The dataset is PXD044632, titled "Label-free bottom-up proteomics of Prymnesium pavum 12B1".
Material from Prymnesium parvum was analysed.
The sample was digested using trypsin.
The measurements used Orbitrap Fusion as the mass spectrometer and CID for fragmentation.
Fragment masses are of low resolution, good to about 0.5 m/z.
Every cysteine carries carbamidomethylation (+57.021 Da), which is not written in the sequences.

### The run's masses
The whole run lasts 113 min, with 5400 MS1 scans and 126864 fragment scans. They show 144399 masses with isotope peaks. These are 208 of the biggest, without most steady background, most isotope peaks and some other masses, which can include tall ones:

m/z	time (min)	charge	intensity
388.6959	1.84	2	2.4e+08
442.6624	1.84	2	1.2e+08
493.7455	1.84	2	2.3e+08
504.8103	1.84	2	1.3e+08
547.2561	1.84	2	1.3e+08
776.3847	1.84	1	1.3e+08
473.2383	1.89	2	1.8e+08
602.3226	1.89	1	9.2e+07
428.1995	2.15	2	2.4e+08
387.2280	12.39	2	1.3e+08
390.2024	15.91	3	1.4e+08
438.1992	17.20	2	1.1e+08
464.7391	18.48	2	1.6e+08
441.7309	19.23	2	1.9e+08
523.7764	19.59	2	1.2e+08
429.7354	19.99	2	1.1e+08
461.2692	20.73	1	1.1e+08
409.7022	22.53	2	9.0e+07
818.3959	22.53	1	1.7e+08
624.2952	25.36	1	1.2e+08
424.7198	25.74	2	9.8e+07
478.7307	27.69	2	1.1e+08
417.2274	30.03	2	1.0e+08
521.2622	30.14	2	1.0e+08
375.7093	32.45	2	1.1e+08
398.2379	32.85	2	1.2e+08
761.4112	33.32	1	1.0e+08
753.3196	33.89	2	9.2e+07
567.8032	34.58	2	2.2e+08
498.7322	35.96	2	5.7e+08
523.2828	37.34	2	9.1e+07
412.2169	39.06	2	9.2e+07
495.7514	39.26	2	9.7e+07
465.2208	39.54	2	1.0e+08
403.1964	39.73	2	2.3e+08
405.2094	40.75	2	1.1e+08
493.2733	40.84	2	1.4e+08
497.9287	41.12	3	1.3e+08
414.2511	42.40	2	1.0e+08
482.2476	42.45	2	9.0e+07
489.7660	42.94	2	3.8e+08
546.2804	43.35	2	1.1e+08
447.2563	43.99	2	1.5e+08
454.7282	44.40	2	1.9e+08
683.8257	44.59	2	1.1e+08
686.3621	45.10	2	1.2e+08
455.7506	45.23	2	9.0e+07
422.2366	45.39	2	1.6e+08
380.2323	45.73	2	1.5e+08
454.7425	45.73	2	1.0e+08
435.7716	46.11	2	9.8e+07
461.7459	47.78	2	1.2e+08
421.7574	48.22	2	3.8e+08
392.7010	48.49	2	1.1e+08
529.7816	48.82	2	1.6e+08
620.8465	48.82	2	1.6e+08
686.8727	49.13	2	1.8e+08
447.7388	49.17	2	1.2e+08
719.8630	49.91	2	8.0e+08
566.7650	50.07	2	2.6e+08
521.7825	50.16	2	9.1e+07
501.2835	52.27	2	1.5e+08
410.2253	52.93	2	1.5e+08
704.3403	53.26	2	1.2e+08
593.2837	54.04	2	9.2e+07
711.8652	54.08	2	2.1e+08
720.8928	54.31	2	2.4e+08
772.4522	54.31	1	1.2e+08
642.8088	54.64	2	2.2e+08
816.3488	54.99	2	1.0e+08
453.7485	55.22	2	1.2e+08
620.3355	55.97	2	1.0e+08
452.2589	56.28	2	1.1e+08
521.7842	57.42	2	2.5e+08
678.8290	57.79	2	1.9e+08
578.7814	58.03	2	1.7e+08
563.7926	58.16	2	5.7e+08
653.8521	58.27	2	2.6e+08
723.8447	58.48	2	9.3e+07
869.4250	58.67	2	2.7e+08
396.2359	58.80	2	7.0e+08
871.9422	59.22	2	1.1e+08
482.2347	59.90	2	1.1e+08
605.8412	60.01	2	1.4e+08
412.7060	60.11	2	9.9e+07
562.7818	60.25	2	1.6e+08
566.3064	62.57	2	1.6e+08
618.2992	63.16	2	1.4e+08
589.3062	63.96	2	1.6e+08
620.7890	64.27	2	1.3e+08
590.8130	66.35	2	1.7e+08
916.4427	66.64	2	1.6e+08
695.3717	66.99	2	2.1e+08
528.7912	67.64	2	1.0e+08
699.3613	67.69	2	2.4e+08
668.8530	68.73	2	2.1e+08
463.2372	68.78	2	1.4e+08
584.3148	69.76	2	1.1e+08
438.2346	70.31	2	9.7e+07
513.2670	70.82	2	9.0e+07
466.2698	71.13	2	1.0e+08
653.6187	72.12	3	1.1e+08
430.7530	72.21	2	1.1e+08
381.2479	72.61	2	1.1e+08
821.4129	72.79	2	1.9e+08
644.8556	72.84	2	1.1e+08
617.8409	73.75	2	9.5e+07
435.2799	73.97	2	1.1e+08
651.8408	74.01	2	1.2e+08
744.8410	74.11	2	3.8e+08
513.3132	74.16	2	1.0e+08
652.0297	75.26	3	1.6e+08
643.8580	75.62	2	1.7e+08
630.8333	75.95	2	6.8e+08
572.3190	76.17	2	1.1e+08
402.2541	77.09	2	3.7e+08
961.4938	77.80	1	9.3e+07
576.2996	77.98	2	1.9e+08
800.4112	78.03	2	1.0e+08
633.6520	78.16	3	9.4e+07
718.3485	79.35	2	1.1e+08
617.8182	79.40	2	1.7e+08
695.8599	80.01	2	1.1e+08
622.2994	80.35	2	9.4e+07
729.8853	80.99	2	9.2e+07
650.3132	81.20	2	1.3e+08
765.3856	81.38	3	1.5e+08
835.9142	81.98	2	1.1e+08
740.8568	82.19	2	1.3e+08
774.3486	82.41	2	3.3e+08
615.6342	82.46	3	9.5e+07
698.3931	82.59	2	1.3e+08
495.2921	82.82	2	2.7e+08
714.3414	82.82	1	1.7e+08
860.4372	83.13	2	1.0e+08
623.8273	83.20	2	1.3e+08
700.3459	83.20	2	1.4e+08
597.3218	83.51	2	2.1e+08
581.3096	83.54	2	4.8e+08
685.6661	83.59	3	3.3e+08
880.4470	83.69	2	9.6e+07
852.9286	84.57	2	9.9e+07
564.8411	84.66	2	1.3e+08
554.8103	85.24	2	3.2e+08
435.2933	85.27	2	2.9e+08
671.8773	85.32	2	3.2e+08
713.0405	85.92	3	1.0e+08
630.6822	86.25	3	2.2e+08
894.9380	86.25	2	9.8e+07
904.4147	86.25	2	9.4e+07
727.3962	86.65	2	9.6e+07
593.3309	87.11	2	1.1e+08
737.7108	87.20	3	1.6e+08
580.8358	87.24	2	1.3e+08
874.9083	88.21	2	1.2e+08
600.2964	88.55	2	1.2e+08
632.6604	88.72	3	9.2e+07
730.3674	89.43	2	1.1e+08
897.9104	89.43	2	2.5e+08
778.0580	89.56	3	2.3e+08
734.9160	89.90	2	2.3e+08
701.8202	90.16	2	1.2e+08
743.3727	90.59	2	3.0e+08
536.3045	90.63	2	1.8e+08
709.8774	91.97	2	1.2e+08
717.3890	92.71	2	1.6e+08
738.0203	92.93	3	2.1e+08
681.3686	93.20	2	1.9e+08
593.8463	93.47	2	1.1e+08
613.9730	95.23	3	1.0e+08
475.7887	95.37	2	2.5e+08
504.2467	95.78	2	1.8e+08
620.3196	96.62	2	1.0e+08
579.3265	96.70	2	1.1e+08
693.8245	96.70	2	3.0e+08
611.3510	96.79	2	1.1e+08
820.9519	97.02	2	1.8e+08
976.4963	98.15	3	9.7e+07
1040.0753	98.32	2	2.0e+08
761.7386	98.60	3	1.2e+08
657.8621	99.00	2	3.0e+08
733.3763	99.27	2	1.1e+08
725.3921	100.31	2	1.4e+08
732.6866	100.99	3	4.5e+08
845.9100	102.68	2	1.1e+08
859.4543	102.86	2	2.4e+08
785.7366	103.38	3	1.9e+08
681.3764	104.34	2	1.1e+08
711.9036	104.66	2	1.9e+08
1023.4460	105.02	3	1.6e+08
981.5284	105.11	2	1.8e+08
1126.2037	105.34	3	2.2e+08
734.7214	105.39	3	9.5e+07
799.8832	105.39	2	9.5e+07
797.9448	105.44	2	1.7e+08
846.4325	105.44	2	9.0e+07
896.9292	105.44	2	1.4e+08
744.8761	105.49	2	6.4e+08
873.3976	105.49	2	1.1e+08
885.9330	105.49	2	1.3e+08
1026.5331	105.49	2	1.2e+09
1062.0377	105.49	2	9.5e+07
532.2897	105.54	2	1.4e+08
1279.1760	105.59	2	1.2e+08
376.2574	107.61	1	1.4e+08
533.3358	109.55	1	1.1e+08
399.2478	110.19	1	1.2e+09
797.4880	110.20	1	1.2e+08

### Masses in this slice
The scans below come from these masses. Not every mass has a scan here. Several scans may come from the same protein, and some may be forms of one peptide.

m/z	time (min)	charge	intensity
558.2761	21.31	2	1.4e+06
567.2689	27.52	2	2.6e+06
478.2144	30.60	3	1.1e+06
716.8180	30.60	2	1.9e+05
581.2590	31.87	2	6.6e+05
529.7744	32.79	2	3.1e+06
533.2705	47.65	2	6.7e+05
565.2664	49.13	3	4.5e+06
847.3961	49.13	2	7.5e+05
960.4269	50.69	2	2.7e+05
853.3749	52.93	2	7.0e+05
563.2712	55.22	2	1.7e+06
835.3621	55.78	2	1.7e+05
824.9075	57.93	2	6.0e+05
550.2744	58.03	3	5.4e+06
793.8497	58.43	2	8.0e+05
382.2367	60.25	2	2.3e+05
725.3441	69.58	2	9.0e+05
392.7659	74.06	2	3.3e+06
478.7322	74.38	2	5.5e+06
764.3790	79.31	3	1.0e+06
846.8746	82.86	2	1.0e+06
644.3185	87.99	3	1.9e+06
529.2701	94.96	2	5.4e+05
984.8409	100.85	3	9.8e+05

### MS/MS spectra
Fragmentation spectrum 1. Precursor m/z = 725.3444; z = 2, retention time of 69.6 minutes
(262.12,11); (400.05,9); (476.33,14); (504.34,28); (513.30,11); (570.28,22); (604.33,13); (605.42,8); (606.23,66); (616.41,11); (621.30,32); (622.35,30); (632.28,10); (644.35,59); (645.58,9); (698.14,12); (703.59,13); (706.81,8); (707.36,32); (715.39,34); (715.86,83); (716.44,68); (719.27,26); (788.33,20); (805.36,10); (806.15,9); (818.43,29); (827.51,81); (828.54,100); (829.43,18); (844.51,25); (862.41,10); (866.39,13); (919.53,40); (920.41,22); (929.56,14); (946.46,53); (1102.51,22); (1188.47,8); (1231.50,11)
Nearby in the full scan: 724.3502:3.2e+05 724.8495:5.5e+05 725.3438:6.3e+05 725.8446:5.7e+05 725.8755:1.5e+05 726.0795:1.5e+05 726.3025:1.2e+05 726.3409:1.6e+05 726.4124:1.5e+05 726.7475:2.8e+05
Candidate sequences:
  FAEGVQVLGDDGDK | confident, 99%
Protein: EF-hand domain-containing protein (AB1Y20_017600, A0AB34JNV8)
What each peak is: 262.12 y2 | 476.33 a5 | 504.34 b5 | 604.33 a6 | 606.23 y6 | 616.41 y12++ | 632.28 b6 | 715.86 prec-H2O++ | 719.27 y7 | 818.43 y8 | 844.51 b8 | 946.46 y9 | 1102.51 y11 | 1188.47 b12 | 1231.50 y12

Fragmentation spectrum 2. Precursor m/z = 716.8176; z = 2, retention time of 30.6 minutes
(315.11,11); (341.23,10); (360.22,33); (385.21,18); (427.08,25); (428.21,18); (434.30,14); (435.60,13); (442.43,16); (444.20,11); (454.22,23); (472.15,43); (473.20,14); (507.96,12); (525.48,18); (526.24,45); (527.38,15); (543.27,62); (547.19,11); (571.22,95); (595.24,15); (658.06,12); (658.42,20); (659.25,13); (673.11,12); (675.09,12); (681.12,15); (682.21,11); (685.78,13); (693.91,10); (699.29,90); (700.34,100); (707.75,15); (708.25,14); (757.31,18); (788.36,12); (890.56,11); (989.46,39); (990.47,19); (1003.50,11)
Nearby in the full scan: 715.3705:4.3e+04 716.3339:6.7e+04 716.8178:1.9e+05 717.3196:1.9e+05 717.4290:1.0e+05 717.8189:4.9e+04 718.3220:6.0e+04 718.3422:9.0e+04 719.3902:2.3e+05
Candidate sequences:
  ATAAEMAESEGTHK | confident, 99%
Protein: cysteine--tRNA ligase (AB1Y20_019491, A0AB34JUA8)
What each peak is: 315.11 b4 | 385.21 y3 | 442.43 y4 | 444.20 b5 | 547.19 a6 | 571.22 y5 | 595.24 y11++ | 658.42 y6 | 707.75 prec-H2O++ | 757.31 b8-H2O | 989.46 y9 | 990.47 y9 isotope

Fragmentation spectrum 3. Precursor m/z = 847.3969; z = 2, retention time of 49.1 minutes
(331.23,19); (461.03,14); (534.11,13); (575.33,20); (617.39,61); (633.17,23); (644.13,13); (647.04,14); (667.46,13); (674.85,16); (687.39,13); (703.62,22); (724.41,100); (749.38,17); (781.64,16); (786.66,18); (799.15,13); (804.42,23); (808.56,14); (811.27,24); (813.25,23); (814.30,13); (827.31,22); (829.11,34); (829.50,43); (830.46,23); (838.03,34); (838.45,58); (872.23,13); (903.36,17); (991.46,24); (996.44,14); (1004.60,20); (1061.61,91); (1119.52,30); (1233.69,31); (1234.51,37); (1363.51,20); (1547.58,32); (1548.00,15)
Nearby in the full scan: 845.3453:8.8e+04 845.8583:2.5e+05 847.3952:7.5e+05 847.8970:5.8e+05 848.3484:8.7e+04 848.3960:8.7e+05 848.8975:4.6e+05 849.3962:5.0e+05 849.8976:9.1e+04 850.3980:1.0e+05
Candidate sequences:
  MDVDGDGTVTKDEAIK | confident, 99%
Protein: EF-hand domain-containing protein (AB1Y20_017600, A0AB34JNV8)
What each peak is: 331.23 y3 | 461.03 b4 | 575.33 y5 | 617.39 y12++ | 633.17 b6 | 674.85 y13++ | 724.41 y14++ | 804.42 y7 | 838.45 prec-H2O++ | 991.46 b10 | 1004.60 y9 | 1061.61 y10 | 1119.52 b11 | 1233.69 y12 | 1234.51 b12 | 1363.51 b13 | 1547.58 b15

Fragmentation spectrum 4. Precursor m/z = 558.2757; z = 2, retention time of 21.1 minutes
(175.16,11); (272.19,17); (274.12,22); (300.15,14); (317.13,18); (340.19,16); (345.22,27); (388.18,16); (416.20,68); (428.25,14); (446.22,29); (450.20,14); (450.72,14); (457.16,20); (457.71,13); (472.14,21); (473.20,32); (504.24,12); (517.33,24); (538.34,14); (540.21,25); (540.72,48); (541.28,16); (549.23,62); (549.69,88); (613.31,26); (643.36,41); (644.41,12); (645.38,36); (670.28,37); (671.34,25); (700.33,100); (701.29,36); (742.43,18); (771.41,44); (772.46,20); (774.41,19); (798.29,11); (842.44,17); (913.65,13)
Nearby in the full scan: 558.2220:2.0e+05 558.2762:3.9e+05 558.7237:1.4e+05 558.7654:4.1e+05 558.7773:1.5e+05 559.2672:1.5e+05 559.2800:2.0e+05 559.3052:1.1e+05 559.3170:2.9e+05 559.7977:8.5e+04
Candidate sequences:
  AMAAAGPEAQAK | fairly confident, 90%
Protein: Major vault protein (AB1Y20_012266, A0AB34IRM6)
What each peak is: 175.16 a2 | 274.12 b3 | 317.13 a4 | 345.22 b4 | 388.18 a5 | 416.20 b5 | 457.16 y10++ | 473.20 b6 | 549.69 prec-H2O++ | 643.36 y6 | 644.41 y6 isotope | 700.33 y7 | 701.29 y7 isotope | 771.41 y8 | 772.46 y8 isotope | 842.44 y9

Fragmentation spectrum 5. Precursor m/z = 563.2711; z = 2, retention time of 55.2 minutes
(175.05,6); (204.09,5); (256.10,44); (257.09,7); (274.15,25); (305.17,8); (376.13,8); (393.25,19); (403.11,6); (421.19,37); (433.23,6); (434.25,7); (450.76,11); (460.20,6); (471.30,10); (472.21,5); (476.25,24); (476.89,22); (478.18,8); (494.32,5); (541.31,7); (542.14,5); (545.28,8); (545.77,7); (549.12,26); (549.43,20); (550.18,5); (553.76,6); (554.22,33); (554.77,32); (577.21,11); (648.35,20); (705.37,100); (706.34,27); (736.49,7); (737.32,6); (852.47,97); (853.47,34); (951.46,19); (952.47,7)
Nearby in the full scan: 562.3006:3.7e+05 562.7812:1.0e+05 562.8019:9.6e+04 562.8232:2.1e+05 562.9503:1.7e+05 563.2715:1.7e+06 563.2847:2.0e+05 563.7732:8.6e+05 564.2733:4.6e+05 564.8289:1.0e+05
Candidate sequences:
  SSVFGVDETGK | confident, 99%
Protein: Major vault protein (AB1Y20_012266, A0AB34IRM6)
What each peak is: 175.05 b2 | 204.09 y2 | 256.10 b3-H2O | 274.15 b3 | 305.17 y3 | 393.25 a4 | 403.11 b4-H2O | 421.19 b4 | 434.25 y4 | 460.20 b5-H2O | 476.25 y9++ | 478.18 b5 | 549.12 y5 | 554.22 prec-H2O++ | 577.21 b6 | 648.35 y6 | 705.37 y7 | 706.34 y7 isotope | 852.47 y8 | 853.47 y8 isotope | 951.46 y9 | 952.47 y9 isotope

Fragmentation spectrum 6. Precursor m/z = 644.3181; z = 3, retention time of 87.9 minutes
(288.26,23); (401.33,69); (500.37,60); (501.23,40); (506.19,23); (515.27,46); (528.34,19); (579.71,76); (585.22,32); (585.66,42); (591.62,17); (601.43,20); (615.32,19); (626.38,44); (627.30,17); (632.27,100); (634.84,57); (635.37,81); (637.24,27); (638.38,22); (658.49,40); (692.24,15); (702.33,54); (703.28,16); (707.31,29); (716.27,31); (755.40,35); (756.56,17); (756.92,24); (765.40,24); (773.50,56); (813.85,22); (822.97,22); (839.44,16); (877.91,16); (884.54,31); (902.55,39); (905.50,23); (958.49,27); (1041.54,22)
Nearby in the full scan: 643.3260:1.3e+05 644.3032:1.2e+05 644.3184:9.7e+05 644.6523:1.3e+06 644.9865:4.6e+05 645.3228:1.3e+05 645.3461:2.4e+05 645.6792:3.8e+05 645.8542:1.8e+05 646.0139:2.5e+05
Candidate sequences:
  ASQDFEHTLEDGTVIIR | confident, 99%
Protein: Major vault protein (AB1Y20_012266, A0AB34IRM6)
What each peak is: 288.26 y2 | 401.33 y3 | 500.37 y4 | 506.19 b9-H2O++ | 515.27 b9++ | 579.71 b10++ | 601.43 y5 | 637.24 b11++ | 658.49 y6 | 692.24 y12++ | 707.31 b13-H2O++ | 716.27 b13++ | 765.40 y13++ | 773.50 y7 | 902.55 y8

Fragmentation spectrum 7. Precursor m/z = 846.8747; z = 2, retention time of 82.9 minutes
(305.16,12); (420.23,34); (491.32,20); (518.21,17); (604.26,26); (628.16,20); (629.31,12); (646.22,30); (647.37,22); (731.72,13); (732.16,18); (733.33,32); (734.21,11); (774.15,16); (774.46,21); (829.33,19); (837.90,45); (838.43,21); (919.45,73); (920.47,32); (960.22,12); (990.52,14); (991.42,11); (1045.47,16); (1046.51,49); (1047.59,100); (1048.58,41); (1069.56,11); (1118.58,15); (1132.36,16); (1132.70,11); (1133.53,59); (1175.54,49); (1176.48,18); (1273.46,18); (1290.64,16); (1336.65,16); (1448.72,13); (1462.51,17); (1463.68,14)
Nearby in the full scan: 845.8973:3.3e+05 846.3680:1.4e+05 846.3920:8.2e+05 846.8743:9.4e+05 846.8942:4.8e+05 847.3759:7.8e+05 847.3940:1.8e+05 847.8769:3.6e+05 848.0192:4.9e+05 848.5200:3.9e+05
Candidate sequences:
  VMDGDGAGAWELADASK | confident, 99%
Protein: cysteine--tRNA ligase (AB1Y20_019491, A0AB34JUA8)
What each peak is: 305.16 y3 | 420.23 y4 | 491.32 y5 | 518.21 b5 | 604.26 y6 | 628.16 b7-H2O | 646.22 b7 | 732.16 y15++ | 733.33 y7 | 734.21 y7 isotope | 774.46 b9 | 837.90 prec-H2O++ | 919.45 y8 | 920.47 y8 isotope | 990.52 y9 | 991.42 y9 isotope | 1047.59 y10 | 1048.58 y10 isotope | 1118.58 y11 | 1175.54 y12 | 1176.48 y12 isotope | 1273.46 b13 | 1290.64 y13 | 1462.51 y15 | 1463.68 y15 isotope

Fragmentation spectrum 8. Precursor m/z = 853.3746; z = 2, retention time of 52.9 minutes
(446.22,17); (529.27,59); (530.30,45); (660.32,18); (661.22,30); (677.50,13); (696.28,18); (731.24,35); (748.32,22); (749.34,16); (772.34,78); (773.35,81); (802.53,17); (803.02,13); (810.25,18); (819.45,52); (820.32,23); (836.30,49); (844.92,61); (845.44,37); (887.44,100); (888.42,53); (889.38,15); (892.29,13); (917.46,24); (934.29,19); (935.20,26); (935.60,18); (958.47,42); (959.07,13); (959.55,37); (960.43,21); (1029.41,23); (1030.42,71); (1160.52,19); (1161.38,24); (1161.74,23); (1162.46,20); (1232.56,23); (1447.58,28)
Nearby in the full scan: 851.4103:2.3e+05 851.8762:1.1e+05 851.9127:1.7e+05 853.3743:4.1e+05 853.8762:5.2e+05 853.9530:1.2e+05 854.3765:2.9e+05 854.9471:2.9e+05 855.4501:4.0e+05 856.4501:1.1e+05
Candidate sequences:
  QMSQAMAADPNDEGIK | fairly confident, 90%
Protein: Peroxin-14 (AB1Y20_010780, A0AB34ISA7)
What each peak is: 446.22 y4 | 529.27 b5-NH3 | 660.32 b6-NH3 | 731.24 b7-NH3 | 748.32 b7 | 772.34 y7 | 819.45 b8 | 820.32 b8 isotope | 887.44 y8 | 888.42 y8 isotope | 917.46 b9-NH3 | 934.29 b9 | 958.47 y9 | 1029.41 y10 | 1160.52 y11 | 1232.56 a12

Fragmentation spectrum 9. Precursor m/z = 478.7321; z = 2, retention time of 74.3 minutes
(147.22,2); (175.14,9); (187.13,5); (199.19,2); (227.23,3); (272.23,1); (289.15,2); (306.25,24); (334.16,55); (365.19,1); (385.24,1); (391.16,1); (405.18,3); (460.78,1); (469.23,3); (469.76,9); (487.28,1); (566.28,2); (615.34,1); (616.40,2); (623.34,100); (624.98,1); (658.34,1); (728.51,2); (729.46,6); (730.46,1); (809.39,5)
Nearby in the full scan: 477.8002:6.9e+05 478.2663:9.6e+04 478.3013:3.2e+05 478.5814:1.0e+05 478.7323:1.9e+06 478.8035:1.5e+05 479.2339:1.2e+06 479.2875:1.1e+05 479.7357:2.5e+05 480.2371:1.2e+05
Candidate sequences:
  FWGSNFAK | confident, 99%
Protein: EF-hand domain-containing protein (AB1Y20_017600, A0AB34JNV8)
What each peak is: 306.25 a2 | 334.16 b2 | 365.19 y3 | 405.18 y7++ | 469.76 prec-H2O++ | 566.28 y5 | 623.34 y6 | 809.39 y7

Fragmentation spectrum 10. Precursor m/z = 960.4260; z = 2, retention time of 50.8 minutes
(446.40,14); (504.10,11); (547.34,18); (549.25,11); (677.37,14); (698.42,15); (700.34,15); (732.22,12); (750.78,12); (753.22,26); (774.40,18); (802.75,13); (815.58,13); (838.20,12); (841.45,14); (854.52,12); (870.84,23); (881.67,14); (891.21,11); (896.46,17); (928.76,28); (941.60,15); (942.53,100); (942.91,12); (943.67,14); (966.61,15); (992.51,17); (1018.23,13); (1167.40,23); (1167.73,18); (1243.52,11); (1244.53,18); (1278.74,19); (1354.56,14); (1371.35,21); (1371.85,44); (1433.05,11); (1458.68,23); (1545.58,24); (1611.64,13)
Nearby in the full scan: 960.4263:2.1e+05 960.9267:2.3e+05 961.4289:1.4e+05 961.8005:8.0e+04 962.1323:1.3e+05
Candidate sequences: none found

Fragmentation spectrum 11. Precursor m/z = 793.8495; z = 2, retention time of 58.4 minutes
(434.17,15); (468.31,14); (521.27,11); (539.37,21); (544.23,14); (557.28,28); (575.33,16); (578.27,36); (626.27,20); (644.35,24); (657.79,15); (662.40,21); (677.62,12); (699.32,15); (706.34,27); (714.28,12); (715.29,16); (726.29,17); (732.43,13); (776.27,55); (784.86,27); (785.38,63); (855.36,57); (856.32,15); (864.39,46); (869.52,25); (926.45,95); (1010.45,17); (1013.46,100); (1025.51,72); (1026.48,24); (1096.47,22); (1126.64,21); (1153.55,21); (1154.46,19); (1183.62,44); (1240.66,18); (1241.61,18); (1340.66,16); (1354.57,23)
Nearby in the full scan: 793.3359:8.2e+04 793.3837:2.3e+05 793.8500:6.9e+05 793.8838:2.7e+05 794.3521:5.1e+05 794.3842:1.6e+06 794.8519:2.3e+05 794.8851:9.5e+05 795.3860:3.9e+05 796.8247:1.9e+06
Candidate sequences:
  TMNSGAGIEEESFSK | confident, 99%
Protein: EF-hand domain-containing protein (AB1Y20_017600, A0AB34JNV8)
What each peak is: 434.17 b4 | 468.31 y4 | 544.23 b6-H2O | 714.28 b8-H2O | 715.29 b8-NH3 | 726.29 y6 | 732.43 b8 | 784.86 prec-H2O++ | 855.36 y7 | 856.32 y7 isotope | 1025.51 y9 | 1026.48 y9 isotope | 1096.47 y10 | 1153.55 y11 | 1154.46 y11 isotope | 1240.66 y12 | 1354.57 y13

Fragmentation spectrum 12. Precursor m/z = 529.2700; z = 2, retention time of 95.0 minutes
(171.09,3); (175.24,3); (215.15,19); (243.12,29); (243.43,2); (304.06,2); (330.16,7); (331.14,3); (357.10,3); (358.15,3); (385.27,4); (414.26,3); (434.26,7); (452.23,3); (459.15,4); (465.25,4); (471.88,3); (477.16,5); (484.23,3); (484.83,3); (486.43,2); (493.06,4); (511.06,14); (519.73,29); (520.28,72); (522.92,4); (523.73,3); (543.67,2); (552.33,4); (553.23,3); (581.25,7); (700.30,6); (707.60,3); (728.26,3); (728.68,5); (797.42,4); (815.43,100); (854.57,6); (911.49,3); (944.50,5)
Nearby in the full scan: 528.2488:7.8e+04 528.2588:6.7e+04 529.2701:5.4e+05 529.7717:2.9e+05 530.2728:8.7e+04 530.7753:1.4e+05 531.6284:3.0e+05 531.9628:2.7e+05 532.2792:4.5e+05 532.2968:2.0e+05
Candidate sequences:
  LESFFGMVK | confident, 99%
Protein: cysteine--tRNA ligase (AB1Y20_019491, A0AB34JUA8)
What each peak is: 215.15 a2 | 243.12 b2 | 330.16 b3 | 434.26 y4 | 459.15 b4-H2O | 477.16 b4 | 520.28 prec-H2O++ | 581.25 y5 | 797.42 y7-H2O | 815.43 y7 | 911.49 b8 | 944.50 y8

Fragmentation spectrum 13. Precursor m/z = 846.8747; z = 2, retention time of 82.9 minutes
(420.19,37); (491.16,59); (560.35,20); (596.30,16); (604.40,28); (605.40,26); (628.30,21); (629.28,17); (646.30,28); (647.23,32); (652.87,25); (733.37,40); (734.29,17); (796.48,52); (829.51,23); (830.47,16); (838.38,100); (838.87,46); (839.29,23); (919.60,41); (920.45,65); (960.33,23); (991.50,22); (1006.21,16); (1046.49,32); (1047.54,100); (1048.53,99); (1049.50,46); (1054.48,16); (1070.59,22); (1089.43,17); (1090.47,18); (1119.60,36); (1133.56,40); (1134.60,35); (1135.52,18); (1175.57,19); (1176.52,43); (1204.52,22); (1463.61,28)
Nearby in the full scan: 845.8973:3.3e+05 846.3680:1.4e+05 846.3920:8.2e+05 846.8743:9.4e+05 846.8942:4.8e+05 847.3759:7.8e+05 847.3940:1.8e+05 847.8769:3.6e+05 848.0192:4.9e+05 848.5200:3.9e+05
The same precursor as scan 7 and at about the same time. Recurring here: that scan's b7, y4, y5, y6, y7, y8, y10 and y12.
Candidate sequences:
  VMDGDGAGAWELADASK | fairly confident, 90%
Protein: cysteine--tRNA ligase (AB1Y20_019491, A0AB34JUA8)
What each peak is: 420.19 y4 | 491.16 y5 | 604.40 y6 | 628.30 b7-H2O | 646.30 b7 | 733.37 y7 | 734.29 y7 isotope | 919.60 y8 | 960.33 b10 | 1047.54 y10 | 1089.43 b11 | 1175.57 y12

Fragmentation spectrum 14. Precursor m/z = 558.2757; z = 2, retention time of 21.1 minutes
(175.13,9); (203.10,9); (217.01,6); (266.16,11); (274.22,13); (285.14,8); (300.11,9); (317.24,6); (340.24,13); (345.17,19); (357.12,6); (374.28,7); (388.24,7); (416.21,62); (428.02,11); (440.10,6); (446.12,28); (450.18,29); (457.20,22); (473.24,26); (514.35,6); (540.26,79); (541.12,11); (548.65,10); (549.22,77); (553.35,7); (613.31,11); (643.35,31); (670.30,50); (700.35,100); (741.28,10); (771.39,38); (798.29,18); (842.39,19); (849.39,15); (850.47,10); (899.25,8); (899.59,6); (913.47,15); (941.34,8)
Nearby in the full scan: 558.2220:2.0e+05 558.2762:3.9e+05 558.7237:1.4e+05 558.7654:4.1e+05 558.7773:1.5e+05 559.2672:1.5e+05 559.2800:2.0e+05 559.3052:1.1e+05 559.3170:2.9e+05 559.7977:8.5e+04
The same precursor as scan 4 and at about the same time. The peaks in common include that scan's b4, b5, b6, y6, y7, y8, y9 and y10++.
Candidate sequences:
  AMAAAGPEAQAK | fairly confident, 90%
Protein: Major vault protein (AB1Y20_012266, A0AB34IRM6)
What each peak is: 175.13 a2 | 203.10 b2 | 274.22 b3 | 317.24 a4 | 345.17 b4 | 388.24 a5 | 416.21 b5 | 457.20 y10++ | 473.24 b6 | 549.22 prec-H2O++ | 553.35 b7-NH3 | 643.35 y6 | 700.35 y7 | 771.39 y8 | 842.39 y9 | 913.47 y10

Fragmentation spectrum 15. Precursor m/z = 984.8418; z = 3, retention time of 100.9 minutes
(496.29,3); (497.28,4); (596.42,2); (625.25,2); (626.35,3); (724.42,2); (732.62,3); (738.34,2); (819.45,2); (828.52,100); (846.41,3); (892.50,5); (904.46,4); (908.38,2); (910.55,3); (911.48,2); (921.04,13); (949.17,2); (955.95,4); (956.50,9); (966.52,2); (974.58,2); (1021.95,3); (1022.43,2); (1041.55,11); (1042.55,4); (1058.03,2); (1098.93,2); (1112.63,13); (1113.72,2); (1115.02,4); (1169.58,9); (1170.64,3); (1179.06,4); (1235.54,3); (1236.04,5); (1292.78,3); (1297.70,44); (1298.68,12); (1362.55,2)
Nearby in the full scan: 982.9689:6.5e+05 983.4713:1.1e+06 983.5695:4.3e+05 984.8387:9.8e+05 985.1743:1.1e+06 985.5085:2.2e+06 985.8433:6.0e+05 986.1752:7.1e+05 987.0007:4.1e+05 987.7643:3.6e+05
Candidate sequences:
  AAVQILQDAMAGKPPPNYLQNVQEQTK | fairly confident, 90%
Protein: Peroxin-14 (AB1Y20_010780, A0AB34ISA7)
What each peak is: 596.42 b6 | 724.42 b7 | 819.45 y14-H2O++ | 828.52 y14++ | 846.41 y7 | 910.55 b9 | 911.48 b9 isotope | 921.04 y16++ | 956.50 y17++ or y8-H2O | 974.58 y8 | 1021.95 y18++ | 1041.55 b10 | 1042.55 b10 isotope | 1058.03 y19++ | 1112.63 b11 | 1113.72 b11 isotope | 1115.02 y20++ | 1169.58 b12 | 1170.64 b12 isotope | 1179.06 y21++ | 1235.54 y22++ | 1297.70 b13 | 1298.68 b13 isotope

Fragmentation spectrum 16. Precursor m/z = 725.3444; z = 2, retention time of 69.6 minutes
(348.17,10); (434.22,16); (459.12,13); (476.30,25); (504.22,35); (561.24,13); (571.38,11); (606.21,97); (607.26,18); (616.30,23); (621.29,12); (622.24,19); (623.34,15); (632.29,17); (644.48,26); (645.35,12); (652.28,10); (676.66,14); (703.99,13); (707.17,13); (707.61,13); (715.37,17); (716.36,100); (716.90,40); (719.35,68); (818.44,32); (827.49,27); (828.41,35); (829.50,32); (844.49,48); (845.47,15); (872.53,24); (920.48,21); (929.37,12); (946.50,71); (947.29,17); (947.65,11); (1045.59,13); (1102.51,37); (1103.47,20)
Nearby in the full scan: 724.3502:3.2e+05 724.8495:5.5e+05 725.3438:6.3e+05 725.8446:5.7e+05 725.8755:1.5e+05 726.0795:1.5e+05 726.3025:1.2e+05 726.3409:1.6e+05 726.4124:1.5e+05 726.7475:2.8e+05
Same precursor as scan 1 and at about the same time. Shared peaks include scan 1's b6, b8, y6, y7, y8, y9, y11 and y12++.
Candidate sequences:
  FAEGVQVLGDDGDK | confident, 99%
Protein: EF-hand domain-containing protein (AB1Y20_017600, A0AB34JNV8)
What each peak is: 348.17 b3 | 434.22 y4 | 476.30 a5 | 504.22 b5 | 606.21 y6 | 607.26 y6 isotope | 616.30 y12++ | 632.29 b6 | 716.36 prec-H2O++ | 719.35 y7 | 818.44 y8 | 827.49 b8-NH3 | 844.49 b8 | 845.47 b8 isotope | 946.50 y9 | 1045.59 y10 | 1102.51 y11 | 1103.47 y11 isotope

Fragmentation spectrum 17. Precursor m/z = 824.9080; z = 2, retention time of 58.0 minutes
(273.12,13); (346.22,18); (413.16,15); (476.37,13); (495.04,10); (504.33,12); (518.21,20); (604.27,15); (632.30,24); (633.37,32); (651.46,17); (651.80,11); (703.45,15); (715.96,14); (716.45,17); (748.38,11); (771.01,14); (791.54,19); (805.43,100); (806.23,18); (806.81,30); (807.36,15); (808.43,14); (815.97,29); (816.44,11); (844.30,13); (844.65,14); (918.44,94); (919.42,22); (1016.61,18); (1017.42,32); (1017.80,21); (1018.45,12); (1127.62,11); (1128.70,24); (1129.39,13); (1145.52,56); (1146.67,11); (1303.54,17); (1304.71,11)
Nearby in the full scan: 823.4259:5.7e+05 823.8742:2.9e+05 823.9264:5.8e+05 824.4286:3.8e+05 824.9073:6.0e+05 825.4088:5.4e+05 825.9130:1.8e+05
Against scan 1, this peptide measures about 199.13 Da heavier. Shared peaks include scan 1's b5, b6 and b8. Moved by the same mass, divided by the ion's charge: scan 1's y6 to 805.43 (y8 here), y7 to 918.44 (y9 here), y8 to 1017.42 (y10 here), y9 to 1145.52 (y11 here), y12++ to 715.96 (y14++ here).
Candidate sequences:
  FAEGVQVLGDDGDKAK | confident, 99%
Protein: EF-hand domain-containing protein (AB1Y20_017600, A0AB34JNV8)
What each peak is: 346.22 y3 | 476.37 a5 | 504.33 b5 | 518.21 y5 | 604.27 a6 | 632.30 b6 | 633.37 y6 | 651.46 y13++ | 703.45 a7 | 715.96 y14++ | 748.38 y7 | 805.43 y8 | 815.97 prec-H2O++ | 844.65 b8 | 918.44 y9 | 919.42 y9 isotope | 1016.61 b10 | 1017.42 y10 | 1127.62 y11-H2O | 1145.52 y11 | 1146.67 y11 isotope | 1303.54 b13 | 1304.71 b13 isotope

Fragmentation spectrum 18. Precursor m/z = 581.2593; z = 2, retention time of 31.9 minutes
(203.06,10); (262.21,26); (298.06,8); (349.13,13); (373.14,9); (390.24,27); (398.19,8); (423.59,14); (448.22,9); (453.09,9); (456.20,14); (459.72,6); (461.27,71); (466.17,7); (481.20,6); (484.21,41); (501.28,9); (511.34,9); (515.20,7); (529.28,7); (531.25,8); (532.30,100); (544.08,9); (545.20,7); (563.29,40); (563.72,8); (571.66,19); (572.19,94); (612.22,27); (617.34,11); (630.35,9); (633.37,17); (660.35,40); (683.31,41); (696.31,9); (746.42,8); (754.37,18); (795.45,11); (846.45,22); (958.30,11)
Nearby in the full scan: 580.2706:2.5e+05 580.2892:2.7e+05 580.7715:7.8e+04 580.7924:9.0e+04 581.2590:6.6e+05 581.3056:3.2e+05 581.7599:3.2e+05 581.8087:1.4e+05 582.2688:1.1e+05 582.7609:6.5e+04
Candidate sequences:
  EGEWQAAQDK | confident, 99%
Protein: peptidylprolyl isomerase (AB1Y20_017567, A0AB34JN01)
What each peak is: 262.21 y2 | 298.06 b3-H2O | 373.14 y3-NH3 | 390.24 y3 | 461.27 y4 | 484.21 b4-H2O | 515.20 y5-NH3 | 532.30 y5 | 572.19 prec-H2O++ | 612.22 b5-H2O | 630.35 b5 | 660.35 y6 | 683.31 b6-H2O | 754.37 b7-H2O | 846.45 y7

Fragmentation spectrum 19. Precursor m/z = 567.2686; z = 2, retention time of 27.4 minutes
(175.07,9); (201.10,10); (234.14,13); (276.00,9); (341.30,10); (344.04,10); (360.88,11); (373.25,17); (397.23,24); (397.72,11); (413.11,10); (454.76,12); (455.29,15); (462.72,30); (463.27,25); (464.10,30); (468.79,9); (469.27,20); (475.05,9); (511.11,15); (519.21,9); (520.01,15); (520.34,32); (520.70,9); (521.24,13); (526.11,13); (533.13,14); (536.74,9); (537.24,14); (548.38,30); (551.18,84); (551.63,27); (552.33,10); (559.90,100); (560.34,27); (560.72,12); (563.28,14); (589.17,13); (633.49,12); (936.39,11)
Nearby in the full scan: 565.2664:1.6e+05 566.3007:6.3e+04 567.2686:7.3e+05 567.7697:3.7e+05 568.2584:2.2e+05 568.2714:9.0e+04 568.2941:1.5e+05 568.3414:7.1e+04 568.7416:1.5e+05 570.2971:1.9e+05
Candidate sequences: none found

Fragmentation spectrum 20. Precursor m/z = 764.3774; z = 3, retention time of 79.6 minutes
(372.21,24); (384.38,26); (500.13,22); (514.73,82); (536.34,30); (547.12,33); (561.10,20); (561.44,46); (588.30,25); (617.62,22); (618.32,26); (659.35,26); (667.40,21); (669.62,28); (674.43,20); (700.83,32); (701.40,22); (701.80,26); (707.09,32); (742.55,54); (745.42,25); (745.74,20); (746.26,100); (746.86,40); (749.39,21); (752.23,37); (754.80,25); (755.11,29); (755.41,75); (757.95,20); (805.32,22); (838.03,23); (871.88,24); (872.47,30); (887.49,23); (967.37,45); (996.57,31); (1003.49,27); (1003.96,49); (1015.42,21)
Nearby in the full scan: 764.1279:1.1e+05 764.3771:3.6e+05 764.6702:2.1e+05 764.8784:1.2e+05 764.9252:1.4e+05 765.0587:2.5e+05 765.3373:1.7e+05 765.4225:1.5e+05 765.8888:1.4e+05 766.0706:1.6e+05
Candidate sequences: none found

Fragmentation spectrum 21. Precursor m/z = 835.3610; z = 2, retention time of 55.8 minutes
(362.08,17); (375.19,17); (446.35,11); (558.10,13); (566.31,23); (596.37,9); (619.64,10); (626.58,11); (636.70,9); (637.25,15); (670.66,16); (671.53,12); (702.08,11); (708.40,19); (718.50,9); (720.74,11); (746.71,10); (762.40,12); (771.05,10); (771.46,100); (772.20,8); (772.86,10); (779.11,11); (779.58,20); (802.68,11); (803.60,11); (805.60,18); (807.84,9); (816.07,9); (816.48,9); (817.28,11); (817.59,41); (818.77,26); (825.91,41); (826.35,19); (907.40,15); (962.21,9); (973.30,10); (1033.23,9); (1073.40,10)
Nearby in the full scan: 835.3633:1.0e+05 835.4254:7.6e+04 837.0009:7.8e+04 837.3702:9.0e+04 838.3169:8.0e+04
Candidate sequences:
  TSCQNATQAAADFER | fairly confident, 90%
Protein: Centrosomal protein of 162 kDa (AB1Y20_019820, A0AB34JTD5)
What each peak is: 566.31 y4 | 637.25 y5 | 708.40 y6 | 762.40 y7-NH3 | 779.58 y7 | 825.91 prec-H2O++ | 907.40 y8

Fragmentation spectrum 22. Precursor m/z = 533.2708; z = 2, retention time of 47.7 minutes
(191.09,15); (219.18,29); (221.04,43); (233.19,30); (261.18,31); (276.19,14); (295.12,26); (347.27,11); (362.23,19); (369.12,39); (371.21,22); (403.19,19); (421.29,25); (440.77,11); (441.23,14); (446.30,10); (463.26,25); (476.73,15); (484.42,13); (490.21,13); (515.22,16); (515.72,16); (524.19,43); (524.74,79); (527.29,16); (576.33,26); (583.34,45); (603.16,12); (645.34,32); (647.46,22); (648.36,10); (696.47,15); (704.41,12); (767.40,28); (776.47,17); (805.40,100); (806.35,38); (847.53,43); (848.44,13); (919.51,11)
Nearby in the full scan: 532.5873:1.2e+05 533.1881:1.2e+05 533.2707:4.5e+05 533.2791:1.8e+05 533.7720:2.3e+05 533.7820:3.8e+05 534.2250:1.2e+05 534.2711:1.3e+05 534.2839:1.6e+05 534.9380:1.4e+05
Candidate sequences:
  LFCAQVAEK | confident, 99%
Protein: Short/branched chain specific acyl-CoA dehydrogenase, mitochondrial (AB1Y20_020457, A0AB34JTG9)
What each peak is: 233.19 a2 | 261.18 b2 | 276.19 y2 | 347.27 y3 | 403.19 b3-H2O or y7++ | 421.29 b3 | 446.30 y4 | 476.73 y8++ | 524.74 prec-H2O++ | 603.16 b5-NH3 | 645.34 y6 | 805.40 y7 | 806.35 y7 isotope | 919.51 b8

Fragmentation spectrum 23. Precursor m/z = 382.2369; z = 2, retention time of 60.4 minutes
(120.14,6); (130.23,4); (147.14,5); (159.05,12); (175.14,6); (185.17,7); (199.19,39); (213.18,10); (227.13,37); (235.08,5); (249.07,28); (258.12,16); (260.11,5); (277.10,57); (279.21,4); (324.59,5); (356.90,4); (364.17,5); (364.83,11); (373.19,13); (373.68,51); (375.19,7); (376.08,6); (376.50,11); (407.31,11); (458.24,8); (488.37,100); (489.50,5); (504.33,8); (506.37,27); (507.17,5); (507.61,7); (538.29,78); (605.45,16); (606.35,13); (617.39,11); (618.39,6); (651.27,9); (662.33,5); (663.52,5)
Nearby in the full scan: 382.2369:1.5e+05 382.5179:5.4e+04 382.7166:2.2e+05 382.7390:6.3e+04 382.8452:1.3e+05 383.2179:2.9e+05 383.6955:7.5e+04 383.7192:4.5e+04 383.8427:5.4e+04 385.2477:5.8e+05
Candidate sequences:
  TGVVFLK | confident, 99%
Protein: Profilin (AB1Y20_008302, A0AB34ITB1)
What each peak is: 120.14 imm(F) | 147.14 y1 | 159.05 b2 | 258.12 b3 | 260.11 y2 | 373.68 prec-H2O++ | 407.31 y3 | 504.33 b5 | 506.37 y4 | 605.45 y5 | 617.39 b6 | 618.39 b6 isotope

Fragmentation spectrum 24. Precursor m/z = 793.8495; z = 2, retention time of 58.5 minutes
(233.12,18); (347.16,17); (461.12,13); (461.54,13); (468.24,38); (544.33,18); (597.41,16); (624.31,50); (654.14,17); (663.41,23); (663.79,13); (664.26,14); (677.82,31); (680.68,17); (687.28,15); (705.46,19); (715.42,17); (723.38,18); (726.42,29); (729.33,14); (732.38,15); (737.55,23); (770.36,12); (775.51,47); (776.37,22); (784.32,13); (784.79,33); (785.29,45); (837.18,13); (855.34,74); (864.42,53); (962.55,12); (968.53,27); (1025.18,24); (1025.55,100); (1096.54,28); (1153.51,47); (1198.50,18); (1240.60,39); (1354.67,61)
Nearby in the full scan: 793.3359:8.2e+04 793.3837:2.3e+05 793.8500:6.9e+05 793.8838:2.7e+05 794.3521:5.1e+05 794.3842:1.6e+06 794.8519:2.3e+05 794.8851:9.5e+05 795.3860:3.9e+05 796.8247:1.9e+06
The same precursor as scan 11 and at about the same time. Recurring here: that scan's y4, y6, y7, y9, y10, y11, y12 and y13.
Candidate sequences:
  TMNSGAGIEEESFSK | confident, 99%
Protein: EF-hand domain-containing protein (AB1Y20_017600, A0AB34JNV8)
What each peak is: 233.12 b2 | 347.16 b3 | 468.24 y4 | 544.33 b6-H2O | 597.41 y5 | 677.82 y13++ | 715.42 b8-NH3 | 726.42 y6 | 732.38 b8 | 785.29 prec-H2O++ | 855.34 y7 | 968.53 y8 | 1025.55 y9 | 1096.54 y10 | 1153.51 y11 | 1240.60 y12 | 1354.67 y13

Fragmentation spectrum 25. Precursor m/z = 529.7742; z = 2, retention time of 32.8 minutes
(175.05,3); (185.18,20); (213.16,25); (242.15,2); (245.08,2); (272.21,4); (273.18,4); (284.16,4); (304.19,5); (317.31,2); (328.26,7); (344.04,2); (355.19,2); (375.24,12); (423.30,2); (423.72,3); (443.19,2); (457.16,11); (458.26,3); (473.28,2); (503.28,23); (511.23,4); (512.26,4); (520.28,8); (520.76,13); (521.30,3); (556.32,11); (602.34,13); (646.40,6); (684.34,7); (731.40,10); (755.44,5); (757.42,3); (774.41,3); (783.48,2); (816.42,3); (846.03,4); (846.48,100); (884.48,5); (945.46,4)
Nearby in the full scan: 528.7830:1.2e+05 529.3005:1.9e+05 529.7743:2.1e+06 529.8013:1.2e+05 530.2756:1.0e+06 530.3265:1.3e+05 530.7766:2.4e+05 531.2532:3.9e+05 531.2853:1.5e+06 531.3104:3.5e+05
Candidate sequences:
  IVDEVQAER | confident, 99%
Protein: Major vault protein (AB1Y20_012266, A0AB34IRM6)
What each peak is: 175.05 y1 | 185.18 a2 | 213.16 b2 | 304.19 y2 | 328.26 b3 | 375.24 y3 | 423.72 y7++ | 457.16 b4 | 458.26 b4 isotope | 503.28 y4 | 520.76 prec-H2O++ | 556.32 b5 | 602.34 y5 | 684.34 b6 | 731.40 y6 | 755.44 b7 | 846.48 y7 | 884.48 b8 | 945.46 y8

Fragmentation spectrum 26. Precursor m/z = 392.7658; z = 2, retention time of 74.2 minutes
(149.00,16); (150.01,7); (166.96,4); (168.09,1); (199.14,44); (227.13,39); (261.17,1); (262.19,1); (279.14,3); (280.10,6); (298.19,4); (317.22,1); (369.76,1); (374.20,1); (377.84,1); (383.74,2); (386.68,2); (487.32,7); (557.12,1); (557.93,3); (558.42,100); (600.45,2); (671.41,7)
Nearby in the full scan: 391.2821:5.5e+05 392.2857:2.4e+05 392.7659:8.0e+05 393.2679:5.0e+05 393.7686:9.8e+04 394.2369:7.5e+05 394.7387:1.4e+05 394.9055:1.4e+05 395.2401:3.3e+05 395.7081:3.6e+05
Candidate sequences:
  LLAGLGLK | confident, 98%
Protein: Major vault protein (AB1Y20_012266, A0AB34IRM6)
What each peak is: 199.14 a2 | 227.13 b2 | 280.10 b3-H2O | 298.19 b3 | 317.22 y3 | 383.74 prec-H2O++ | 487.32 y5 | 558.42 y6 | 671.41 y7

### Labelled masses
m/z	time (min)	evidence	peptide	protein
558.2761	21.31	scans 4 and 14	AMAAAGPEAQAK	Major vault protein (A0AB34IRM6)
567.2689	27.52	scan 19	unlabelled	-
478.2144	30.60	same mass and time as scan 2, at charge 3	ATAAEMAESEGTHK	cysteine--tRNA ligase (A0AB34JUA8)
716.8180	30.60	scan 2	ATAAEMAESEGTHK	cysteine--tRNA ligase (A0AB34JUA8)
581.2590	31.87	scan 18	EGEWQAAQDK	peptidylprolyl isomerase (A0AB34JN01)
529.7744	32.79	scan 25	IVDEVQAER	Major vault protein (A0AB34IRM6)
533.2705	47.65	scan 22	LFCAQVAEK	Short/branched chain specific acyl-CoA dehydrogenase, mitochondrial (A0AB34JTG9)
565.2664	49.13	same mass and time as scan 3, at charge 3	MDVDGDGTVTKDEAIK	EF-hand domain-containing protein (A0AB34JNV8)
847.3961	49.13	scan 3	MDVDGDGTVTKDEAIK	EF-hand domain-containing protein (A0AB34JNV8)
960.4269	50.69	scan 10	unlabelled	-
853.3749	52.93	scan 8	QMSQAMAADPNDEGIK	Peroxin-14 (A0AB34ISA7)
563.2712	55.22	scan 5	SSVFGVDETGK	Major vault protein (A0AB34IRM6)
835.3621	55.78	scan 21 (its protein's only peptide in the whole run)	TSCQNATQAAADFER	Centrosomal protein of 162 kDa (A0AB34JTD5) (rests on one peptide)
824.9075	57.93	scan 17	FAEGVQVLGDDGDKAK	EF-hand domain-containing protein (A0AB34JNV8)
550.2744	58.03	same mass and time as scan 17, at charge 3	FAEGVQVLGDDGDKAK	EF-hand domain-containing protein (A0AB34JNV8)
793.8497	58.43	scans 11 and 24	TMNSGAGIEEESFSK	EF-hand domain-containing protein (A0AB34JNV8)
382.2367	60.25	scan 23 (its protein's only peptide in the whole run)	TGVVFLK	Profilin (A0AB34ITB1) (rests on one peptide)
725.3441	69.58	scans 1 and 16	FAEGVQVLGDDGDK	EF-hand domain-containing protein (A0AB34JNV8)
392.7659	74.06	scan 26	LLAGLGLK	Major vault protein (A0AB34IRM6)
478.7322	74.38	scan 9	FWGSNFAK	EF-hand domain-containing protein (A0AB34JNV8)
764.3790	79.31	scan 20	unlabelled	-
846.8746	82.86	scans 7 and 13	VMDGDGAGAWELADASK	cysteine--tRNA ligase (A0AB34JUA8)
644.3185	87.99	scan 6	ASQDFEHTLEDGTVIIR	Major vault protein (A0AB34IRM6)
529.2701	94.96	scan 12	LESFFGMVK	cysteine--tRNA ligase (A0AB34JUA8)
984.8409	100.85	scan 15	AAVQILQDAMAGKPPPNYLQNVQEQTK	Peroxin-14 (A0AB34ISA7)

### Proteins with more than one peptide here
- Scans 1, 3, 9, 11, 16, 17 and 24: 5 peptides of EF-hand domain-containing protein (AB1Y20_017600, A0AB34JNV8). These scans cover residues 89-103, 106-121 and 154-177 of its 239 residues.
- Scans 2, 7, 12 and 13: 3 peptides of cysteine--tRNA ligase (AB1Y20_019491, A0AB34JUA8). These scans cover residues 323-336, 487-495 and 654-670 of its 823 residues.
- Scans 4, 5, 6, 14, 25 and 26: 5 peptides of Major vault protein (AB1Y20_012266, A0AB34IRM6). These scans cover residues 146-162, 614-624, 696-704 and 812-831 of its 864 residues.
- Scans 8 and 15: 2 peptides of Peroxin-14 (AB1Y20_010780, A0AB34ISA7). These scans cover residues 121-163 of its 175 residues.